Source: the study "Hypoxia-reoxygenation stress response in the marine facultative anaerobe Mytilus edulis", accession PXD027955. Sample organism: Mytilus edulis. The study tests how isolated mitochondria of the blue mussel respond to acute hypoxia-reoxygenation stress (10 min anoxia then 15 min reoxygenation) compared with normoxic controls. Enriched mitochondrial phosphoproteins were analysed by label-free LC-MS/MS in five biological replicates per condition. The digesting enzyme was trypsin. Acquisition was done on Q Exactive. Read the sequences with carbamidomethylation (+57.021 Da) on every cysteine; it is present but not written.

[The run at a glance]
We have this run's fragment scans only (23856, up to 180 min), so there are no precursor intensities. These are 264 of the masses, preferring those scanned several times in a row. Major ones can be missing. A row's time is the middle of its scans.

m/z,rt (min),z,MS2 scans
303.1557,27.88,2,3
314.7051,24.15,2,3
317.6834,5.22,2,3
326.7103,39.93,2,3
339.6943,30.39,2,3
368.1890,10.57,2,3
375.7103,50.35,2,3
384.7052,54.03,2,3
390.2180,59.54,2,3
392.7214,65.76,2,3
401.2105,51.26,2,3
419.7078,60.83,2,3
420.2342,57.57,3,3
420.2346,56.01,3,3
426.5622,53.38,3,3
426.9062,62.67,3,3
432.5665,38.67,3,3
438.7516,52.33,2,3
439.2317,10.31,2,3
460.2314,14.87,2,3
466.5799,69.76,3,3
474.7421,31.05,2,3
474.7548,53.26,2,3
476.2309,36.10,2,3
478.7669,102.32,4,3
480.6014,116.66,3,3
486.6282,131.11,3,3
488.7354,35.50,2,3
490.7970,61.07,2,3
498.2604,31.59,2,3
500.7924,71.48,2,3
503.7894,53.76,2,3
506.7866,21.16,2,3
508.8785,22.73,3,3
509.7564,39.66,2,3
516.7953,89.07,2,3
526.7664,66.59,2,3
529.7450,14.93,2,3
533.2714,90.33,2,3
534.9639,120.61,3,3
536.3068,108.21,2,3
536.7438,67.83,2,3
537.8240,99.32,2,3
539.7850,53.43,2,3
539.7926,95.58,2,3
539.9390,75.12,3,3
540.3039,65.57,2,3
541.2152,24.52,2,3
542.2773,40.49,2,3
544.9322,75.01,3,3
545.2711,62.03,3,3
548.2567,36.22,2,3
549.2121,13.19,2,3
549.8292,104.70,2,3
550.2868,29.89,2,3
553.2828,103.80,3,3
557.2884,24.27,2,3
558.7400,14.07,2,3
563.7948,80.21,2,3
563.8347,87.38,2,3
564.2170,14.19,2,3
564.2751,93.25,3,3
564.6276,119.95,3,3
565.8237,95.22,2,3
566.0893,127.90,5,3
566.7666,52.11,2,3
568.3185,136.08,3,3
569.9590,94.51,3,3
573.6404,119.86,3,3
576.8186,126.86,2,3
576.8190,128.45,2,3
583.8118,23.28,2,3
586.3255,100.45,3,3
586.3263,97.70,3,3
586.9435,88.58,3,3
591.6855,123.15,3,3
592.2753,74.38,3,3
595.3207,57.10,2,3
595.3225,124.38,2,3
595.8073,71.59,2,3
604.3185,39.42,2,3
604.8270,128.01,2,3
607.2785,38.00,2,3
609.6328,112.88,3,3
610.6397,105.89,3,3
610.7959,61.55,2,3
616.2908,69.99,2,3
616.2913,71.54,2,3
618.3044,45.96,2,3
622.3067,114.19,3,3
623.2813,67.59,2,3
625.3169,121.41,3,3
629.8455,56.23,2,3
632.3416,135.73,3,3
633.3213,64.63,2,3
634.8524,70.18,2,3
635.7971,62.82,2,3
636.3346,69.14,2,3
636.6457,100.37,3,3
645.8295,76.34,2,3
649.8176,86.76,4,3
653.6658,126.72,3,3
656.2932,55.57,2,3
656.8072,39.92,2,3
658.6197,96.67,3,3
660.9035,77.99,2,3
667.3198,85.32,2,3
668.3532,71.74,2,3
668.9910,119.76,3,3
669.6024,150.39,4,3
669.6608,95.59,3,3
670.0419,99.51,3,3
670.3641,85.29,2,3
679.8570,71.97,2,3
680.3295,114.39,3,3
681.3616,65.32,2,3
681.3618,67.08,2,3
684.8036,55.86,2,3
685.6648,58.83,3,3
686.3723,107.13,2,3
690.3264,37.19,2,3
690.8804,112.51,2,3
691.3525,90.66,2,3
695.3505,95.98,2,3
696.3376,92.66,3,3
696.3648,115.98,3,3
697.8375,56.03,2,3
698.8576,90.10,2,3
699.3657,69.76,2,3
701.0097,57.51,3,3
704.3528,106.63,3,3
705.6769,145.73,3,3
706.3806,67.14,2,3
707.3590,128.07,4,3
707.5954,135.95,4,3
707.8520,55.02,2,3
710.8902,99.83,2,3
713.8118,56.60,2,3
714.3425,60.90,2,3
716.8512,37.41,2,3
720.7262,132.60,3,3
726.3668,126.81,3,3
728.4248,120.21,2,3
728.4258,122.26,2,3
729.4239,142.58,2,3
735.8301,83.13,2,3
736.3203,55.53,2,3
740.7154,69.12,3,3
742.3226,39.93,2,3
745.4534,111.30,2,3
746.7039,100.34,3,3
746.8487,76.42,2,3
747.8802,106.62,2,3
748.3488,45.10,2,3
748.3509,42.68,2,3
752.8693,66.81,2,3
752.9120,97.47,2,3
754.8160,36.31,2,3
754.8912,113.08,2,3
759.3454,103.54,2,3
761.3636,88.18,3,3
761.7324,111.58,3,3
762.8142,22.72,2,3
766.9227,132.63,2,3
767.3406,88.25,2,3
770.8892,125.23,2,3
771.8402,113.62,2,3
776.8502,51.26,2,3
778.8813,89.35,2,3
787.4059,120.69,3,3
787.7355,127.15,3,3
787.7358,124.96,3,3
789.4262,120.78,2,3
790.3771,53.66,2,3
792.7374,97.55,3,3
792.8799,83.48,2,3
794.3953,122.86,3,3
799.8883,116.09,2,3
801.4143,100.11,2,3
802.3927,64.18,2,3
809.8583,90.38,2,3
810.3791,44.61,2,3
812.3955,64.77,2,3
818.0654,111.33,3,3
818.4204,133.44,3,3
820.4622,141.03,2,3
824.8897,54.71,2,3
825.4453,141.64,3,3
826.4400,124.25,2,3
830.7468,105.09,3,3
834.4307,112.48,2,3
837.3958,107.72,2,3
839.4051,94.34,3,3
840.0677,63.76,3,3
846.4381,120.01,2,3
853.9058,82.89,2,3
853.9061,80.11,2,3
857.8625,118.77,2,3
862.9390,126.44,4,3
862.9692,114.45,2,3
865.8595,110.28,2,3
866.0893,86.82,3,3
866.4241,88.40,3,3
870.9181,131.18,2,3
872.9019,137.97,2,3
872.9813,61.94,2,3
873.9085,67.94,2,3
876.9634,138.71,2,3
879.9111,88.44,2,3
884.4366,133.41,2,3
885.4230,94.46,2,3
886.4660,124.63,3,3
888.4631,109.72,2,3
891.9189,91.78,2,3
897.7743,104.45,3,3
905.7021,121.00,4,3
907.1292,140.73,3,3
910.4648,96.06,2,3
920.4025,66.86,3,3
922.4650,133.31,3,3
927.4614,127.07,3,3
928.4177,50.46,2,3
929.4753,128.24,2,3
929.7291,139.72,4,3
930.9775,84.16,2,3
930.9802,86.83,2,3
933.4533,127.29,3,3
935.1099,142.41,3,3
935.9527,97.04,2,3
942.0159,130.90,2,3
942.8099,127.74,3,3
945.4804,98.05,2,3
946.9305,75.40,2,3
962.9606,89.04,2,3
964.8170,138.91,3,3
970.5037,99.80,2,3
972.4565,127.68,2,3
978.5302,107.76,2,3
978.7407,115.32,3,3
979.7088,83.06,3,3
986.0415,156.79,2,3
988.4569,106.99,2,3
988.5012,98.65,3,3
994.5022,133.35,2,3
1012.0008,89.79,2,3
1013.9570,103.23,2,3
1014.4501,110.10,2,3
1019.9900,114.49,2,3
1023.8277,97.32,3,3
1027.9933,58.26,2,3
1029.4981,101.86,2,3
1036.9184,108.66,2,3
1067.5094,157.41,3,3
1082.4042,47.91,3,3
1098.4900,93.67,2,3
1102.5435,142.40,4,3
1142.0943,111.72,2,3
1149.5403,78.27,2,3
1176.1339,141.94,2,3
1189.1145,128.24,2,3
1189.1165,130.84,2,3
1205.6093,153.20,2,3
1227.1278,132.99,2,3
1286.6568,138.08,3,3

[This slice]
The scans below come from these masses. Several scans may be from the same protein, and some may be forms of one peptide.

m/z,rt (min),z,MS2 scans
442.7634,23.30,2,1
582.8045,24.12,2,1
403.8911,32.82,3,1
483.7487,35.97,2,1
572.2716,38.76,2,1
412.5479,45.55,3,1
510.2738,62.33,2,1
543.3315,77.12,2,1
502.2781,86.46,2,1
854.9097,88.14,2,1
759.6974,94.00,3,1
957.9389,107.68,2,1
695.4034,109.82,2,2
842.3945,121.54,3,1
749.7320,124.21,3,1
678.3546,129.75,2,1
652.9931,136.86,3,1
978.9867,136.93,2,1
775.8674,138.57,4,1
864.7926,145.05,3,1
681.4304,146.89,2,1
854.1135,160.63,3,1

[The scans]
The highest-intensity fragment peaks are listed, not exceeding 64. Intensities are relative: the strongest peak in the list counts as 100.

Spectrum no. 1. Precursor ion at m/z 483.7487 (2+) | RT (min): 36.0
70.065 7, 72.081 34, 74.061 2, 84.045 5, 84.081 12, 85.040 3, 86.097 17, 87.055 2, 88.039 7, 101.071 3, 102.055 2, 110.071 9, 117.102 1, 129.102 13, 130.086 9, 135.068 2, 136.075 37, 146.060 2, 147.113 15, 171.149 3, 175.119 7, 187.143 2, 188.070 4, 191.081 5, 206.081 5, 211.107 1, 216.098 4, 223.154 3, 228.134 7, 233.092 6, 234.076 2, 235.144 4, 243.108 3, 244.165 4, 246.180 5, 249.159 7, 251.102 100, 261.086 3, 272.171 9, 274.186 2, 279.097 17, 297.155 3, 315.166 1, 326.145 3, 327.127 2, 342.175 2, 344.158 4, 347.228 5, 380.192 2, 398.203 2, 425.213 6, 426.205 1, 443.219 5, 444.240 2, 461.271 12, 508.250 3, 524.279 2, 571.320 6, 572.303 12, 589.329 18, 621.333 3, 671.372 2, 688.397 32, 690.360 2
Candidate: DYVQNTVK
ID confidence: confident
Protein: Dynamin N-terminal domain-containing protein (MEDL_31692, A0A8S3SIR4)
Explained peaks: 147.11 is y1, 246.18 is y2, 347.23 is y3, 461.27 is y4, 589.33 is y5, 688.40 is y6, 279.10 is b2, 129.10 is y1-H2O, 130.09 is y1-NH3, 444.24 is y4-NH3, 571.32 is y5-H2O, 572.30 is y5-NH3, 671.37 is y6-NH3, 261.09 is b2-H2O, 88.04 is a1, 251.10 is a2, 216.10 is NT internal, 228.13 is VQ internal, 243.11 is QN internal, 297.16 is NTV-H2O internal, 315.17 is NTV internal, 326.15 is QNT-H2O internal, 342.18 is VQN internal, 344.16 is QNT internal, 72.08 is immonium V, 74.06 is immonium T, 84.05 is immonium Q-NH3, 84.08 is immonium K-NH3, 87.06 is immonium N, 101.07 is immonium Q, 136.08 is immonium Y

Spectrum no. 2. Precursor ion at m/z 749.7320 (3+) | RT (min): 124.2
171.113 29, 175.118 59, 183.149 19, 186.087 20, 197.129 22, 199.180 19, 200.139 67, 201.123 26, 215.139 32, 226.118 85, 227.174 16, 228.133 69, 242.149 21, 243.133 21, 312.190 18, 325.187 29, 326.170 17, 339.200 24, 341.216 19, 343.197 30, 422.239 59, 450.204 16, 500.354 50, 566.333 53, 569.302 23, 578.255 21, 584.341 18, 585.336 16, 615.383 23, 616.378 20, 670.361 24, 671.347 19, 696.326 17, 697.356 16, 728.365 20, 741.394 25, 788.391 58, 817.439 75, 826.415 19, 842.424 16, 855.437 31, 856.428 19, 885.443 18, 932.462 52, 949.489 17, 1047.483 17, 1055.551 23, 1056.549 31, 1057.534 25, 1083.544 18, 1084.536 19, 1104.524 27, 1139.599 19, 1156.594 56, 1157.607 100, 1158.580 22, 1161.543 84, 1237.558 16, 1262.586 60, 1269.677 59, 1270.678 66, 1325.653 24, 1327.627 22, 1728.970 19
Candidate: QLTLQPQLGNADLNATFFGAK
ID confidence: confident
Protein: CUL3 (MEDL_20679, A0A8S3RAM4)
Explained peaks: 422.24 is y4, 569.30 is y5, 670.36 is y6, 741.39 is y7, 855.44 is y8, 1083.54 is y10, 1325.65 is y13, 242.15 is b2, 343.20 is b3, 584.34 is b5, 200.14 is y2-H2O, 201.12 is y2-NH3, 325.19 is b3-H2O, 326.17 is b3-NH3, 566.33 is b5-H2O

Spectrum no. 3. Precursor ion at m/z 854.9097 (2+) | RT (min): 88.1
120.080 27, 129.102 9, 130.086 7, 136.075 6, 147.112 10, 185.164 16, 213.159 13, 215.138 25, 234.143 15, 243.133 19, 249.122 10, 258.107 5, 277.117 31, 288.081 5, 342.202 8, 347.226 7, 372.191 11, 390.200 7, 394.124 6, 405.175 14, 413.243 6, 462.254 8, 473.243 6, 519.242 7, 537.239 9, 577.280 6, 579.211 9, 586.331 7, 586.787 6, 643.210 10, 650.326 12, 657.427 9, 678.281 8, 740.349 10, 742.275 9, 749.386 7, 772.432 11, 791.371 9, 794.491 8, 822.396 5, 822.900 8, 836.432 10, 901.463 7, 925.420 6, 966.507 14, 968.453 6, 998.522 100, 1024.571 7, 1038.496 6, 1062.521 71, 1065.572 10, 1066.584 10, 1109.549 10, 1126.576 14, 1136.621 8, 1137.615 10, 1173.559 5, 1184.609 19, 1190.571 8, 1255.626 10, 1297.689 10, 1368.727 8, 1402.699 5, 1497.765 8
Candidate: EIFEQPESVINTM(ox)R
ID confidence: confident
Protein: glutamine--fructose-6-phosphate transaminase (isomerizing) (MEDL_32506, A0A8S3SJS4)
Explained peaks: 537.24 is y4, 650.33 is y5, 749.39 is y6, 836.43 is y7, 1062.52 is y9, 1190.57 is y10, 243.13 is b2, 390.20 is b3, 519.24 is b4, 473.24 is y4-CH4SO, 586.33 is y5-CH4SO, 772.43 is y7-CH4SO, 901.46 is y8-CH4SO, 998.52 is y9-CH4SO, 1126.58 is y10-CH4SO, 1173.56 is y10-NH3, 586.79 is y10-H2O²⁺, 1255.63 is y11-CH4SO, 372.19 is b3-H2O, 215.14 is a2, 405.18 is FEQ internal, 120.08 is immonium F
Another precursor seems to contribute: LVEALCTEHGINLLK (2+, m/z 855.47): 147.11 is y1, 213.16 is b2, 342.20 is b3, 657.43 is y6, 1024.57 is y9, 1184.61 is y10, 1297.69 is y11, 1368.73 is y12, 1497.77 is y13

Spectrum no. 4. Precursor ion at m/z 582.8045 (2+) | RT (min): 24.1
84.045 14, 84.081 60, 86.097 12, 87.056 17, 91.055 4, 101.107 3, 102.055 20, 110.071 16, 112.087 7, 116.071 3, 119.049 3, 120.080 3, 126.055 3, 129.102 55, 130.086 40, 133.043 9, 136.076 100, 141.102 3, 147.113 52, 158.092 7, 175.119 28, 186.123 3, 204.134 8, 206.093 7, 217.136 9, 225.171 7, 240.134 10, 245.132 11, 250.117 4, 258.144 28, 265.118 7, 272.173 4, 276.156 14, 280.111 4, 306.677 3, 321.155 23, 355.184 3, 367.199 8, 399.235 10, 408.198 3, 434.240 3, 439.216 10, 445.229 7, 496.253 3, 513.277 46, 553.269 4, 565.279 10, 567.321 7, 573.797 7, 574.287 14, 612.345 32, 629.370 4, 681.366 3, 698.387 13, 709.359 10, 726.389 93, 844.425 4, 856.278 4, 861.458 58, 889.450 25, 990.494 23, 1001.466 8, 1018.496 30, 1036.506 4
Candidate: RLENVNYEK
ID confidence: confident
Protein: glutamine--fructose-6-phosphate transaminase (isomerizing) (MEDL_32506, A0A8S3SJS4)
Explained peaks: 147.11 is y1, 276.16 is y2, 439.22 is y3, 399.24 is b3, 513.28 is b4, 612.35 is b5, 306.68 is b5²⁺, 726.39 is b6, 889.45 is b7, 445.23 is b7²⁺, 1018.50 is b8, 129.10 is y1-H2O, 130.09 is y1-NH3, 258.14 is y2-H2O, 990.49 is y8-H2O, 496.25 is b4-NH3, 709.36 is b6-NH3, 355.18 is b6-NH3²⁺, 1001.47 is b8-NH3, 861.46 is a7, 573.80 is prec-H2O²⁺, 574.29 is prec-NH3²⁺, 84.05 is immonium E-H2O, 84.08 is immonium K-NH3, 86.10 is immonium L/I, 87.06 is immonium N, 101.11 is immonium K, 102.06 is immonium E, 112.09 is immonium R-NH3, 136.08 is immonium Y

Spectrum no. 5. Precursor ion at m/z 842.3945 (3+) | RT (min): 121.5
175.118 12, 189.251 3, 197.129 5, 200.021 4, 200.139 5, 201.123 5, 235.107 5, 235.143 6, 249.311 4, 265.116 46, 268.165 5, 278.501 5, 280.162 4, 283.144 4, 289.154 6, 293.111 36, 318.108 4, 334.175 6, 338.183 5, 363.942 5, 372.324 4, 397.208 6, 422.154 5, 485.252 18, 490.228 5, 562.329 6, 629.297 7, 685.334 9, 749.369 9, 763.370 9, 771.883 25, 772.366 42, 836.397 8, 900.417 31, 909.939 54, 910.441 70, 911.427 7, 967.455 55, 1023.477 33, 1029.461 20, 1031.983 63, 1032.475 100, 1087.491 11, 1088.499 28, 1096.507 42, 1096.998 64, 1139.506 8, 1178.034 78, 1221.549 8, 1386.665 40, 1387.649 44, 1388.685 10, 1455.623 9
Candidate: AVYEEDFERPFLEQSAEFYR
ID confidence: confident
Protein: CUL3 (MEDL_20679, A0A8S3RAM4)
Explained peaks: 175.12 is y1, 338.18 is y2, 485.25 is y3, 685.33 is y5, 772.37 is y6, 900.42 is y7, 1029.46 is y8, 1386.67 is y11, 771.88 is y12²⁺, 836.40 is y13²⁺, 909.94 is y14²⁺, 967.46 is y15²⁺, 1031.98 is y16²⁺, 1096.51 is y17²⁺, 1178.03 is y18²⁺, 334.18 is b3, 1139.51 is b9, 763.37 is y12-NH3²⁺, 1023.48 is y16-NH3²⁺, 1087.49 is y17-H2O²⁺, 265.12 is YE-CO internal, 293.11 is YE internal, 422.15 is YEE internal, 910.44 is y14²⁺ 13C, 1032.48 is y16²⁺ 13C

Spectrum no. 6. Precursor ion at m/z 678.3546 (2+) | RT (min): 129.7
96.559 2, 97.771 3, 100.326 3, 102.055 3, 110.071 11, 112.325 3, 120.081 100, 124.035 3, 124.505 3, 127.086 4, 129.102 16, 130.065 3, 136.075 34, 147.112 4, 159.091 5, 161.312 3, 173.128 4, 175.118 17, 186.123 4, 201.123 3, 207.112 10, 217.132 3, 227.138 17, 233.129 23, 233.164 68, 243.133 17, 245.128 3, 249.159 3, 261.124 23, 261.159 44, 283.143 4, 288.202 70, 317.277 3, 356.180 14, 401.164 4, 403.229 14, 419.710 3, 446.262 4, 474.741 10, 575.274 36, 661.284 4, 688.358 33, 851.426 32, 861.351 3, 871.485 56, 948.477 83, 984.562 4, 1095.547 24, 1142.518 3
Candidate: LFFPYIGDDIR
ID confidence: confident
Protein: long-chain-fatty-acid--CoA ligase (MEDL_45892, A0A8S3TI71)
Explained peaks: 175.12 is y1, 288.20 is y2, 403.23 is y3, 575.27 is y5, 688.36 is y6, 851.43 is y7, 948.48 is y8, 474.74 is y8²⁺, 1095.55 is y9, 261.16 is b2, 233.16 is a2, 217.13 is FP-CO internal, 233.13 is PY-CO internal, 245.13 is FP internal, 261.12 is PY internal, 401.16 is IGDD internal, 661.28 is PYIGDD internal, 120.08 is immonium F, 136.08 is immonium Y

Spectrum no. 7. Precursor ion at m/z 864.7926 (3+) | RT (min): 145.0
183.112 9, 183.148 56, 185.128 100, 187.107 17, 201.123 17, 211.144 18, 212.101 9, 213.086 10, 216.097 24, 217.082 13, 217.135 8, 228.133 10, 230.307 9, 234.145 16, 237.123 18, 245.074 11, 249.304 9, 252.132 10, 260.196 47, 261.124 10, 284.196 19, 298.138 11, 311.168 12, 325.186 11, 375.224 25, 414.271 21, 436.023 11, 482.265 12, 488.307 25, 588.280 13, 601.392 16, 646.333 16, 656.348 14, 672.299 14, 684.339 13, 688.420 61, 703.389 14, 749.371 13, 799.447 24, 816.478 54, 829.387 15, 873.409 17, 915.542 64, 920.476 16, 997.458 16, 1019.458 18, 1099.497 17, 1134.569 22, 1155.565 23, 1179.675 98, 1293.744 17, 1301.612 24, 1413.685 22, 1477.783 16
Candidate: AIVSEEGEDGKNAITYVQSLLDLK
ID confidence: fairly confident
Protein: CUL3 (MEDL_20679, A0A8S3RAM4)
Explained peaks: 260.20 is y2, 375.22 is y3, 488.31 is y4, 601.39 is y5, 688.42 is y6, 816.48 is y7, 915.54 is y8, 1179.68 is y10, 185.13 is b2, 284.20 is b3, 1413.69 is b14, 799.45 is y7-NH3, 482.27 is b5-H2O, 183.11 is SL-H2O internal, 187.11 is VS internal, 201.12 is SL internal, 216.10 is QS internal, 217.08 is SE internal, 228.13 is VQ internal, 245.07 is ED internal

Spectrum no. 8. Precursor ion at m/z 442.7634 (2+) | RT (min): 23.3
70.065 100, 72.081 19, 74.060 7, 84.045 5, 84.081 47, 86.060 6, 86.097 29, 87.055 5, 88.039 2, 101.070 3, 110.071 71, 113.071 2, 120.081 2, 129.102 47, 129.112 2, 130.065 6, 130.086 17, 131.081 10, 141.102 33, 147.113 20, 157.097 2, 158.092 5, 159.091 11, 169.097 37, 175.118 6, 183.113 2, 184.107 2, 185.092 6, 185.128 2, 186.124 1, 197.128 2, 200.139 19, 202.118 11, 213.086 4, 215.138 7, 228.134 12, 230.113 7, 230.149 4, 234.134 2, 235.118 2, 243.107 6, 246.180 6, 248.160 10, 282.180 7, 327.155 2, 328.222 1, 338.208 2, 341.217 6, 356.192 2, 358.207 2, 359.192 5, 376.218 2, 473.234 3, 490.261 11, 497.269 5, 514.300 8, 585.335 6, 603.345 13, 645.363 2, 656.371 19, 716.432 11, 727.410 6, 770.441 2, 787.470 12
Candidate: PAIINQTK
ID confidence: confident
Protein: long-chain-fatty-acid--CoA ligase (MEDL_45892, A0A8S3TI71)
Explained peaks: 147.11 is y1, 248.16 is y2, 376.22 is y3, 490.26 is y4, 603.35 is y5, 716.43 is y6, 787.47 is y7, 169.10 is b2, 282.18 is b3, 129.10 is y1-H2O, 130.09 is y1-NH3, 230.15 is y2-H2O, 358.21 is y3-H2O, 359.19 is y3-NH3, 473.23 is y4-NH3, 585.34 is y5-H2O, 770.44 is y7-NH3, 141.10 is a2, 185.13 is AI internal, 200.14 is IN-CO internal, 202.12 is QT-CO internal, 228.13 is IN internal, 230.11 is QT internal, 243.11 is NQ internal, 341.22 is IIN internal, 356.19 is INQ internal, 70.07 is immonium P, 74.06 is immonium T, 84.05 is immonium Q-NH3, 84.08 is immonium K-NH3, 86.10 is immonium L/I, 87.06 is immonium N, 101.07 is immonium Q

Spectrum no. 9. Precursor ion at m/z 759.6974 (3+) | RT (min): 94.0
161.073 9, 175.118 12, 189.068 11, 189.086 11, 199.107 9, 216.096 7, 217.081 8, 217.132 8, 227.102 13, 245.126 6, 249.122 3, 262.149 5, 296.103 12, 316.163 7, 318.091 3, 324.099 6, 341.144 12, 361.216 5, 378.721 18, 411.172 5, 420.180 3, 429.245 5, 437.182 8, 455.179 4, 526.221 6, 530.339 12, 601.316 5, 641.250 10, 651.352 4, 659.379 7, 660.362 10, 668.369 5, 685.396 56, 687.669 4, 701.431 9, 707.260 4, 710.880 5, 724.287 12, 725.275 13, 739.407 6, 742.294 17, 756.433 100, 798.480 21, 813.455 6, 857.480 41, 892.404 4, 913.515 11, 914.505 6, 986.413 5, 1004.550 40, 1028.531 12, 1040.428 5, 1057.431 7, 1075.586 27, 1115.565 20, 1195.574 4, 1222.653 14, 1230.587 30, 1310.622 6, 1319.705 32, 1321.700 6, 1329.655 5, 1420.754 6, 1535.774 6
Candidate: DTPENNADTPFAFTPENIKR
ID confidence: confident
Protein: NDUFV2 (MEDL_39194, A0A8S3T3R2)
Explained peaks: 175.12 is y1, 530.34 is y4, 659.38 is y5, 756.43 is y6, 378.72 is y6²⁺, 857.48 is y7, 429.25 is y7²⁺, 1004.55 is y8, 1075.59 is y9, 1222.65 is y10, 1319.71 is y11, 660.36 is y11²⁺, 1420.75 is y12, 710.88 is y12²⁺, 1535.77 is y13, 687.67 is y18³⁺, 217.08 is b2, 742.29 is b7, 739.41 is y6-NH3, 651.35 is y11-H2O²⁺, 724.29 is b7-H2O, 725.28 is b7-NH3, 189.09 is a2, 199.11 is TP internal, 217.13 is PF-CO internal, 227.10 is PE internal, 245.13 is PF internal, 249.12 is FT internal, 316.16 is PFA internal, 341.14 is PEN internal, 526.22 is PENNA internal, 641.25 is PENNAD internal

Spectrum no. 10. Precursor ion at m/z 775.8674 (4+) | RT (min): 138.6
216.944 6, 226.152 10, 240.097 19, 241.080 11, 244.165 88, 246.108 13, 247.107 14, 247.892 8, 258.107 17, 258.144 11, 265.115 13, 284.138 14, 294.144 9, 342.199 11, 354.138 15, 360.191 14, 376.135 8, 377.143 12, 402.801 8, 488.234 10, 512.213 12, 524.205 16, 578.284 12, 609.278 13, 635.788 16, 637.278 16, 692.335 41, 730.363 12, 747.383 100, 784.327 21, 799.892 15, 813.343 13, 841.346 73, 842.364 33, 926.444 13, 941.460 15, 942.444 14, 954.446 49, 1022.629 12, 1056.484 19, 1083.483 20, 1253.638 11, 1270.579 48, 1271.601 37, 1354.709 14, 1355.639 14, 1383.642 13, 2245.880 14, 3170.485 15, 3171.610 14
Candidate: DTHPWFGIEQEYTLLDVDGHPYGWPK
ID confidence: fairly confident
Protein: Glutamine synthetase (MEDL_53446, A0A8S3UFI2)
Explained peaks: 244.17 is y2, 747.38 is y6, 941.46 is y8, 1056.48 is y9, 578.28 is y10²⁺, 1270.58 is y11, 635.79 is y11²⁺, 1383.64 is y12, 692.34 is y12²⁺, 354.14 is b3, 637.28 is b5, 784.33 is b6, 954.45 is b8, 1083.48 is b9, 226.15 is y2-H2O, 730.36 is y6-NH3, 609.28 is a5, 926.44 is a8, 240.10 is EQ-H2O internal, 247.11 is YT-H2O internal, 258.11 is EQ internal, 265.12 is YT internal, 284.14 is PW internal, 342.20 is LLD internal

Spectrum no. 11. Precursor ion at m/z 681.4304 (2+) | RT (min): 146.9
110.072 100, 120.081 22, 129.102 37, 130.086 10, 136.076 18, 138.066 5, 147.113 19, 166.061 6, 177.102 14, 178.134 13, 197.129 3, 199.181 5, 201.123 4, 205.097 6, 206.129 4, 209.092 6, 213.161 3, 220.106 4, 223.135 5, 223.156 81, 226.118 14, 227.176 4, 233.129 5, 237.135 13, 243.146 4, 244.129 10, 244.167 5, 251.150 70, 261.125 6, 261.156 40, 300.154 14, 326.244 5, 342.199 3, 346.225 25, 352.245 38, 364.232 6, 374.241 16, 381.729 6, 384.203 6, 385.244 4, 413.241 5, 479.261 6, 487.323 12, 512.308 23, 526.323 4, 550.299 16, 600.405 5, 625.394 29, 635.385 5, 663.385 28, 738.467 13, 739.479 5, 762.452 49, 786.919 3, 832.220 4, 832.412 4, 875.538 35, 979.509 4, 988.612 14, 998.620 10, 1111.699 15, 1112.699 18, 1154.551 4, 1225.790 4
Candidate: QHLARRLLLNK
ID confidence: fairly confident
Protein: CUL3 (MEDL_20679, A0A8S3RAM4)
Explained peaks: 147.11 is y1, 261.16 is y2, 374.24 is y3, 487.32 is y4, 600.41 is y5, 762.45 is b6, 381.73 is b6²⁺, 875.54 is b7, 988.61 is b8, 129.10 is y1-H2O, 130.09 is y1-NH3, 243.15 is y2-H2O, 244.13 is y2-NH3, 739.48 is y6-NH3, 110.07 is immonium H

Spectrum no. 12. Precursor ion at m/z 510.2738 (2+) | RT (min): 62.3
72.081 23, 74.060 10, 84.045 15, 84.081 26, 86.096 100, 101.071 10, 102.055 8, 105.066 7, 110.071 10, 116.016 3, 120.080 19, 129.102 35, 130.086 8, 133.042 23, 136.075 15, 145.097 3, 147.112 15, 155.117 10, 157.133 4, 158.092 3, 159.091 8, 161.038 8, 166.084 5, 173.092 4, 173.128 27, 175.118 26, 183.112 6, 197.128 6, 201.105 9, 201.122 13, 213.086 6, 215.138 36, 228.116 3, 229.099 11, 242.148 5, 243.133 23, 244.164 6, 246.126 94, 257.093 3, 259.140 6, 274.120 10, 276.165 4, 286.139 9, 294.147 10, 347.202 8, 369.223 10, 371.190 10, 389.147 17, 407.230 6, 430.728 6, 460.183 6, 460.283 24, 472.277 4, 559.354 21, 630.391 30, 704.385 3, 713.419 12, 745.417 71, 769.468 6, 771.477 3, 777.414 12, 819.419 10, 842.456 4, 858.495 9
Candidate: CLDAVIATR via the M+1 peak
ID confidence: fairly confident
Other candidates: LELQEIM(ox)K (doubtful)
Explained peaks for the leading candidate: 175.12 is y1, 276.17 is y2, 347.20 is y3, 460.28 is y4, 559.35 is y5, 630.39 is y6, 745.42 is y7, 858.50 is y8, 274.12 is b2, 389.15 is b3, 460.18 is b4, 158.09 is y1-NH3, 259.14 is y2-NH3, 133.04 is a1, 246.13 is a2, 145.10 is AT-CO internal, 173.09 is AT internal, 286.14 is DAV internal, 72.08 is immonium V, 74.06 is immonium T, 86.10 is immonium L/I

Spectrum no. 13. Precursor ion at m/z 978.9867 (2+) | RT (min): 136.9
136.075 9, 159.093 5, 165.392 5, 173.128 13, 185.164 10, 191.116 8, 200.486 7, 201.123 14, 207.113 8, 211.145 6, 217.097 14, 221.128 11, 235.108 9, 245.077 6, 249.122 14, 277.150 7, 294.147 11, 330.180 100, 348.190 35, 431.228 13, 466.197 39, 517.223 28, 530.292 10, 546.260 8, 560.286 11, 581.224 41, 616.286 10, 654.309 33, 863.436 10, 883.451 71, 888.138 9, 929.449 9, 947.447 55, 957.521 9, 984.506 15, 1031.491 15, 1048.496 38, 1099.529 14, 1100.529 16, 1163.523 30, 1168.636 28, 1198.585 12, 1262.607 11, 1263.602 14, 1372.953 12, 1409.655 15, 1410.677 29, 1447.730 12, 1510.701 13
Candidate: FSLVTFVDTPGLVDGDM(ox)K
ID confidence: confident
Protein: Dynamin N-terminal domain-containing protein (MEDL_31692, A0A8S3SIR4)
Explained peaks: 294.15 is y2, 466.20 is y4, 581.22 is y5, 947.45 is y9, 1048.50 is y10, 1163.52 is y11, 1262.61 is y12, 1409.66 is y13, 1510.70 is y14, 235.11 is b2, 348.19 is b3, 517.22 is y5-CH4SO, 883.45 is y9-CH4SO, 929.45 is y9-H2O, 1099.53 is y11-CH4SO, 1198.59 is y12-CH4SO, 217.10 is b2-H2O, 330.18 is b3-H2O, 530.29 is b5-H2O, 207.11 is a2, 173.13 is SL-CO internal, 201.12 is SL internal, 221.13 is TF-CO internal, 249.12 is TF internal, 1100.53 is y11-CH4SO 13C, 1263.60 is y12 13C

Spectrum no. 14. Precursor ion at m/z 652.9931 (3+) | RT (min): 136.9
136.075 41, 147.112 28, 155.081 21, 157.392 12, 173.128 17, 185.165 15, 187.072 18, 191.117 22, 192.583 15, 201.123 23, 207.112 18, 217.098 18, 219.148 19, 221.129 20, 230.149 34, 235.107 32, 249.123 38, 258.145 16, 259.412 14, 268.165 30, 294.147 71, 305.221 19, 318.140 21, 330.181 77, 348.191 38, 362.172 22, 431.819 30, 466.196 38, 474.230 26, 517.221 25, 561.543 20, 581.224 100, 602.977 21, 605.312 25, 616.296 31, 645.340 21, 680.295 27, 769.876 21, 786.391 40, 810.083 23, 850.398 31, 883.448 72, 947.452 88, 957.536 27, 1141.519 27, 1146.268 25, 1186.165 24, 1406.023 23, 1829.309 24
The same neutral mass as scan 13, at another charge and at about the same time. Recurring here: that scan's b2, b3, y2, y4, y5 and y9.
Candidate: FSLVTFVDTPGLVDGDM(ox)K
ID confidence: confident
Protein: Dynamin N-terminal domain-containing protein (MEDL_31692, A0A8S3SIR4)
Explained peaks: 147.11 is y1, 294.15 is y2, 466.20 is y4, 581.22 is y5, 680.30 is y6, 850.40 is y8, 947.45 is y9, 474.23 is y9²⁺, 235.11 is b2, 348.19 is b3, 230.15 is y2-CH4SO, 517.22 is y5-CH4SO, 616.30 is y6-CH4SO, 883.45 is y9-CH4SO, 217.10 is b2-H2O, 330.18 is b3-H2O, 207.11 is a2, 268.17 is PGL internal, 362.17 is FVD internal

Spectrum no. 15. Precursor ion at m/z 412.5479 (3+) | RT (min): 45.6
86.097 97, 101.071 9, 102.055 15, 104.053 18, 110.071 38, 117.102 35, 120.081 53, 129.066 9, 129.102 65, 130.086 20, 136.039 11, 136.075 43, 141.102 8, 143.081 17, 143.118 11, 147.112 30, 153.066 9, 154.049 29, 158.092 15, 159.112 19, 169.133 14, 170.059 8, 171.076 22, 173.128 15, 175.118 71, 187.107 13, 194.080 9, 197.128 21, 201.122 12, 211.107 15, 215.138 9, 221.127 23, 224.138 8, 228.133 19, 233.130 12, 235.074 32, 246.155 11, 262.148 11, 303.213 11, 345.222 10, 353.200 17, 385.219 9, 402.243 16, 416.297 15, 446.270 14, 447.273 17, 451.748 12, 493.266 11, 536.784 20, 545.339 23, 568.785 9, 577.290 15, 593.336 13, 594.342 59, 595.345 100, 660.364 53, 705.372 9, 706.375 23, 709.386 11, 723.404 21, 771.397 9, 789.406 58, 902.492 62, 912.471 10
Candidate: VSM(ox)LEDEIKR
ID confidence: confident
Protein: glutamine--fructose-6-phosphate transaminase (isomerizing) (MEDL_32506, A0A8S3SJS4)
Explained peaks: 175.12 is y1, 303.21 is y2, 416.30 is y3, 545.34 is y4, 660.36 is y5, 789.41 is y6, 902.49 is y7, 451.75 is y7²⁺, 568.79 is y9²⁺, 187.11 is b2, 158.09 is y1-NH3, 771.40 is y6-H2O, 536.78 is y9-CH4SO²⁺, 159.11 is a2, 86.10 is immonium L/I, 102.06 is immonium E, 104.05 is immonium M

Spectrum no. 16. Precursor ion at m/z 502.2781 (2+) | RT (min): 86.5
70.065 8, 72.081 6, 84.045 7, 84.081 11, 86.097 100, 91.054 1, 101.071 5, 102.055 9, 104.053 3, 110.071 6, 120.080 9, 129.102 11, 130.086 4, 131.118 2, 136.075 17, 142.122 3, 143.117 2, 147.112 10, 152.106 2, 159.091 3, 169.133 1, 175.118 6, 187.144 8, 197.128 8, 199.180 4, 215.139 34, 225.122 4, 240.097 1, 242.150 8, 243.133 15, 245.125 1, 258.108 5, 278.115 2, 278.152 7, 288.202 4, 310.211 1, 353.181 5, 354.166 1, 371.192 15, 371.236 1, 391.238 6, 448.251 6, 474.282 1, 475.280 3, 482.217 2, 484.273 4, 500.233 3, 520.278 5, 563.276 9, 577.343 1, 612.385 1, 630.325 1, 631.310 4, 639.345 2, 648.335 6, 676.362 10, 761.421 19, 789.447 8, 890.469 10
Candidate: LELQEIMK
ID confidence: confident
Protein: glutamine--fructose-6-phosphate transaminase (isomerizing) (MEDL_32506, A0A8S3SJS4)
Explained peaks: 147.11 is y1, 278.15 is y2, 391.24 is y3, 520.28 is y4, 648.34 is y5, 761.42 is y6, 890.47 is y7, 243.13 is b2, 484.27 is b4, 129.10 is y1-H2O, 130.09 is y1-NH3, 630.33 is y5-H2O, 631.31 is y5-NH3, 225.12 is b2-H2O, 215.14 is a2, 240.10 is QE-H2O internal, 242.15 is LQ internal, 258.11 is QE internal, 353.18 is ELQ-H2O internal, 371.19 is ELQ internal, 500.23 is ELQE internal, 84.05 is immonium E-H2O, 84.08 is immonium K-NH3, 86.10 is immonium L/I, 101.07 is immonium Q, 102.06 is immonium E, 104.05 is immonium M

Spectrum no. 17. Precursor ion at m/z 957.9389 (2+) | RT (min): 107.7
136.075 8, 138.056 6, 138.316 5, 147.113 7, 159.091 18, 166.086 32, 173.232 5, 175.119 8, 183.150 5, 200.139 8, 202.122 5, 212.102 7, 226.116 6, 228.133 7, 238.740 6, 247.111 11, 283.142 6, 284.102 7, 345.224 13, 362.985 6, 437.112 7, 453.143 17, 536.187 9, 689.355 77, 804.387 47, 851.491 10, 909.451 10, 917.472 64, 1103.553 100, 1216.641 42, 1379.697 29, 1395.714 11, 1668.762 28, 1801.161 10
Candidate: VM(ox)CEYLWIDGTGEGIR
ID confidence: confident
Protein: Glutamine synthetase (MEDL_53446, A0A8S3UFI2)
Explained peaks: 175.12 is y1, 345.22 is y3, 689.36 is y7, 804.39 is y8, 917.47 is y9, 1103.55 is y10, 1216.64 is y11, 1379.70 is y12, 1668.76 is y14, 247.11 is b2, 536.19 is b4, 453.14 is CEY internal, 136.08 is immonium Y, 159.09 is immonium W

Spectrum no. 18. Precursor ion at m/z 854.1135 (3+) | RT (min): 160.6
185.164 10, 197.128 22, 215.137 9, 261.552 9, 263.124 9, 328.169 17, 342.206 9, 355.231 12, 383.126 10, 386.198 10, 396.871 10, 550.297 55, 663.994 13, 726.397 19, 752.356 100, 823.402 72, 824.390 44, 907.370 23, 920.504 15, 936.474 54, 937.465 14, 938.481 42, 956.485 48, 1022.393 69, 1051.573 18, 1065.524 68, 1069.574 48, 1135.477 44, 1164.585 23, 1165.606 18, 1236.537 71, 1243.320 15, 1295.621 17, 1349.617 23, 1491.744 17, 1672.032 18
Candidate: QLLEELTELPVMVELASDFLDR
ID confidence: confident
Protein: glutamine--fructose-6-phosphate transaminase (isomerizing) (MEDL_32506, A0A8S3SJS4)
Explained peaks: 550.30 is y4, 752.36 is y6, 823.40 is y7, 936.47 is y8, 1065.52 is y9, 1164.59 is y10, 1295.62 is y11, 1491.74 is y13, 355.23 is b3, 726.40 is b6, 956.49 is b8, 1069.57 is b9, 386.20 is y3-NH3, 938.48 is b8-H2O, 1051.57 is b9-H2O, 197.13 is PV internal, 215.14 is LT internal, 328.17 is PVM internal

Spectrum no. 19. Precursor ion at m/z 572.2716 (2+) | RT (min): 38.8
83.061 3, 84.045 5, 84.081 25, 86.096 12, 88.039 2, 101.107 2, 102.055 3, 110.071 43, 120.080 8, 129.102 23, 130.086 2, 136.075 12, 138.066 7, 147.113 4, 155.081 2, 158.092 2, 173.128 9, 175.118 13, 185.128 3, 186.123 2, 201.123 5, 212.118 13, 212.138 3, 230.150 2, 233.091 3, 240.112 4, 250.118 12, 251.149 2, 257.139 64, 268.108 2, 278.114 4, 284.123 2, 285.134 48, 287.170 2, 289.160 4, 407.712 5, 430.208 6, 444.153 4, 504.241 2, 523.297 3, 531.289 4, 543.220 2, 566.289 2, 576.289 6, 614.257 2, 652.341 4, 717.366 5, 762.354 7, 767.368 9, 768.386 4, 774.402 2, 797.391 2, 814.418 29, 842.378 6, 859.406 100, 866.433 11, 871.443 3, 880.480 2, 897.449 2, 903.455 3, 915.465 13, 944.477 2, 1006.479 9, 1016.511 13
Candidate: HFPGECVAAR
ID confidence: confident
Protein: glutamine--fructose-6-phosphate transaminase (isomerizing) (MEDL_32506, A0A8S3SJS4)
Explained peaks: 175.12 is y1, 576.29 is y5, 762.35 is y7, 859.41 is y8, 430.21 is y8²⁺, 1006.48 is y9, 285.13 is b2, 158.09 is y1-NH3, 842.38 is y8-NH3, 257.14 is a2, 155.08 is PG internal, 284.12 is PGE internal, 444.15 is PGEC internal, 543.22 is PGECV internal, 614.26 is PGECVA internal, 84.05 is immonium E-H2O, 102.06 is immonium E, 110.07 is immonium H, 120.08 is immonium F
Another precursor seems to contribute: KTTPWLENR (2+, m/z 572.81): 230.15 is b2, 289.16 is y2, 531.29 is y4, 717.37 is y5, 814.42 is y6, 915.47 is y7, 1016.51 is y8

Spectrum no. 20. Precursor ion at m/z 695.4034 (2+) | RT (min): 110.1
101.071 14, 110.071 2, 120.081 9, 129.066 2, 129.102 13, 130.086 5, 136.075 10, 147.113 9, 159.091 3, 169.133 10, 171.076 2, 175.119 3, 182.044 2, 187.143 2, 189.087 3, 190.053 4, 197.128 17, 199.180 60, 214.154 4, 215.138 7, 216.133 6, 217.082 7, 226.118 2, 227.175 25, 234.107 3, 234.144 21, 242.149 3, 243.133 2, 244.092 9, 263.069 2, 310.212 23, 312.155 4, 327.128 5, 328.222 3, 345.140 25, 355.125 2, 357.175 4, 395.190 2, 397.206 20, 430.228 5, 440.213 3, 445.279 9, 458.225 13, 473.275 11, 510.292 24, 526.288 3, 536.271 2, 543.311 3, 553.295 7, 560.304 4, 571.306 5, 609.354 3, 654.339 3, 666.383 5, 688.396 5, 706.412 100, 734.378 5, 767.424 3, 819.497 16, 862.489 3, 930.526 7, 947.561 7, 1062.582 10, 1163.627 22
Candidate: LLTDQIPVLYSK
ID confidence: confident
Protein: glutamine--fructose-6-phosphate transaminase (isomerizing) (MEDL_32506, A0A8S3SJS4)
Explained peaks: 147.11 is y1, 234.14 is y2, 397.21 is y3, 510.29 is y4, 609.35 is y5, 706.41 is y6, 819.50 is y7, 947.56 is y8, 1062.58 is y9, 1163.63 is y10, 227.18 is b2, 328.22 is b3, 571.31 is b5, 129.10 is y1-H2O, 130.09 is y1-NH3, 216.13 is y2-H2O, 688.40 is y6-H2O, 930.53 is y8-NH3, 310.21 is b3-H2O, 553.30 is b5-H2O, 666.38 is b6-H2O, 199.18 is a2, 543.31 is a5, 169.13 is PV-CO internal, 187.14 is LT-CO internal, 189.09 is TD-CO internal, 197.13 is PV internal, 214.15 is QI-CO internal, 215.14 is LT internal, 217.08 is TD internal, 242.15 is QI internal, 244.09 is DQ internal, 327.13 is TDQ-H2O internal, 345.14 is TDQ internal, 357.18 is DQI internal, 458.23 is LTDQ internal, 473.28 is PVLY internal, 560.30 is PVLYS internal, 101.07 is immonium Q, 136.08 is immonium Y

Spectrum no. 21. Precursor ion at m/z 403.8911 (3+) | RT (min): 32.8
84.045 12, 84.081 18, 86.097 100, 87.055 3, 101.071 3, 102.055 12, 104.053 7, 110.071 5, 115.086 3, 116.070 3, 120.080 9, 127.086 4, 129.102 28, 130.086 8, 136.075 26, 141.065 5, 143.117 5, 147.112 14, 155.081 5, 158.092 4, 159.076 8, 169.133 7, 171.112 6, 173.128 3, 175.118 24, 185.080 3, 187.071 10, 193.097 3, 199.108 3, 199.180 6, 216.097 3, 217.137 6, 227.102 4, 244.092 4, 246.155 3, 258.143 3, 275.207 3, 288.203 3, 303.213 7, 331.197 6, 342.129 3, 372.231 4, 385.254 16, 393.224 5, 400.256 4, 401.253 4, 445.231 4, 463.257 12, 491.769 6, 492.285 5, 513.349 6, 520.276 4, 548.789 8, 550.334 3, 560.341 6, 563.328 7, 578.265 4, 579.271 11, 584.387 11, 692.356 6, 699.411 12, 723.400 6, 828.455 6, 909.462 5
Candidate: LGGGPEDAKPIR
ID confidence: confident
Protein: non-specific serine/threonine protein kinase (MEDL_7452, A0A8S3QA46)
Explained peaks: 175.12 is y1, 288.20 is y2, 385.25 is y3, 513.35 is y4, 584.39 is y5, 699.41 is y6, 828.46 is y7, 463.26 is y8²⁺, 491.77 is y9²⁺, 520.28 is y10²⁺, 548.79 is y11²⁺, 171.11 is b2, 158.09 is y1-NH3, 143.12 is a2, 127.09 is GP-CO internal, 155.08 is GP internal, 159.08 is DA-CO internal, 187.07 is DA internal, 199.11 is PE-CO internal, 227.10 is PE internal, 342.13 is PED internal, 84.05 is immonium E-H2O, 84.08 is immonium K-NH3, 86.10 is immonium L/I, 102.06 is immonium E

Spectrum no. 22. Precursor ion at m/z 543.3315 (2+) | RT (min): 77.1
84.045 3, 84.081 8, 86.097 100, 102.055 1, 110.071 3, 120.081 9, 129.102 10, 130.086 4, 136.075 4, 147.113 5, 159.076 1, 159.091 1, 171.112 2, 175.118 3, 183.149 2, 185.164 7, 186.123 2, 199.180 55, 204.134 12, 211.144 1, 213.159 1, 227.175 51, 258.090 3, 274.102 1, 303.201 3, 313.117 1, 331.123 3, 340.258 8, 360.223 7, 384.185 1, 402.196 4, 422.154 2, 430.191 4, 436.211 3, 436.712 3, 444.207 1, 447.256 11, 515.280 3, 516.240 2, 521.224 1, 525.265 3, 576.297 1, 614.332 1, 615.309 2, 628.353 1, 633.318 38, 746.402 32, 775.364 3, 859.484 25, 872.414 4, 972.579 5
Candidate: ILIIGESGVGK
ID confidence: confident
Protein: small monomeric GTPase (MEDL_8410, A0A8S3QD62)
Explained peaks: 147.11 is y1, 204.13 is y2, 303.20 is y3, 360.22 is y4, 447.26 is y5, 576.30 is y6, 633.32 is y7, 746.40 is y8, 859.48 is y9, 227.18 is b2, 340.26 is b3, 129.10 is y1-H2O, 130.09 is y1-NH3, 186.12 is y2-H2O, 615.31 is y7-H2O, 199.18 is a2, 171.11 is IG internal, 274.10 is GES internal, 331.12 is GESG internal, 84.05 is immonium E-H2O, 84.08 is immonium K-NH3, 86.10 is immonium L/I, 102.06 is immonium E

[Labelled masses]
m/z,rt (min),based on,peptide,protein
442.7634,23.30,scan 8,PAIINQTK,long-chain-fatty-acid--CoA ligase (A0A8S3TI71)
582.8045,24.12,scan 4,RLENVNYEK,glutamine--fructose-6-phosphate transaminase (isomerizing) (A0A8S3SJS4)
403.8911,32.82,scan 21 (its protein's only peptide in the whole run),LGGGPEDAKPIR,non-specific serine/threonine protein kinase (A0A8S3QA46) (rests on one peptide)
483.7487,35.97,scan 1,DYVQNTVK,Dynamin N-terminal domain-containing protein (A0A8S3SIR4)
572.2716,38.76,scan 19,HFPGECVAAR,glutamine--fructose-6-phosphate transaminase (isomerizing) (A0A8S3SJS4)
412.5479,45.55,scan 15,VSM(ox)LEDEIKR,glutamine--fructose-6-phosphate transaminase (isomerizing) (A0A8S3SJS4)
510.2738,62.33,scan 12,CLDAVIATR via the M+1 peak,-
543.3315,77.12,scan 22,ILIIGESGVGK,small monomeric GTPase (A0A8S3QD62)
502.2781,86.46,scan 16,LELQEIMK,glutamine--fructose-6-phosphate transaminase (isomerizing) (A0A8S3SJS4)
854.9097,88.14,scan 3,EIFEQPESVINTM(ox)R,glutamine--fructose-6-phosphate transaminase (isomerizing) (A0A8S3SJS4)
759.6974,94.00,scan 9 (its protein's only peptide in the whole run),DTPENNADTPFAFTPENIKR,NDUFV2 (A0A8S3T3R2) (rests on one peptide)
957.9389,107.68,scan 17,VM(ox)CEYLWIDGTGEGIR,Glutamine synthetase (A0A8S3UFI2)
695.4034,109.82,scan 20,LLTDQIPVLYSK,glutamine--fructose-6-phosphate transaminase (isomerizing) (A0A8S3SJS4)
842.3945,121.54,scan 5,AVYEEDFERPFLEQSAEFYR,CUL3 (A0A8S3RAM4)
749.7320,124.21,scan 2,QLTLQPQLGNADLNATFFGAK,CUL3 (A0A8S3RAM4)
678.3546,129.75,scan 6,LFFPYIGDDIR,long-chain-fatty-acid--CoA ligase (A0A8S3TI71)
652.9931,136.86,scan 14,FSLVTFVDTPGLVDGDM(ox)K,Dynamin N-terminal domain-containing protein (A0A8S3SIR4)
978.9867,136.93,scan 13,FSLVTFVDTPGLVDGDM(ox)K,Dynamin N-terminal domain-containing protein (A0A8S3SIR4)
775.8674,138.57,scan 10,DTHPWFGIEQEYTLLDVDGHPYGWPK,Glutamine synthetase (A0A8S3UFI2)
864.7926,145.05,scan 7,AIVSEEGEDGKNAITYVQSLLDLK,CUL3 (A0A8S3RAM4)
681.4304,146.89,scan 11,QHLARRLLLNK,CUL3 (A0A8S3RAM4)
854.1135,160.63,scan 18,QLLEELTELPVMVELASDFLDR,glutamine--fructose-6-phosphate transaminase (isomerizing) (A0A8S3SJS4)

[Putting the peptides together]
- Scans 1, 13 and 14: 2 peptides of Dynamin N-terminal domain-containing protein (MEDL_31692, A0A8S3SIR4). These scans cover residues 143-160 and 397-404 of its 432 residues.
- Scans 2, 5, 7 and 11: 4 peptides of CUL3 (MEDL_20679, A0A8S3RAM4). These scans cover residues 191-210, 319-342, 427-437 and 540-560 of its 765 residues.
- Scans 3, 4, 15, 16, 18, 19 and 20: 7 peptides of glutamine--fructose-6-phosphate transaminase (isomerizing) (MEDL_32506, A0A8S3SJS4). These scans cover residues 35-52, 162-171, 186-197, 297-304, 314-327 and 372-393 of its 503 residues.
- Scans 6 and 8: 2 peptides of long-chain-fatty-acid--CoA ligase (MEDL_45892, A0A8S3TI71). These scans cover residues 24-34 and 236-243 of its 592 residues.
- Scans 10 and 17: 2 peptides of Glutamine synthetase (MEDL_53446, A0A8S3UFI2). These scans cover residues 58-73 and 158-183 of its 395 residues.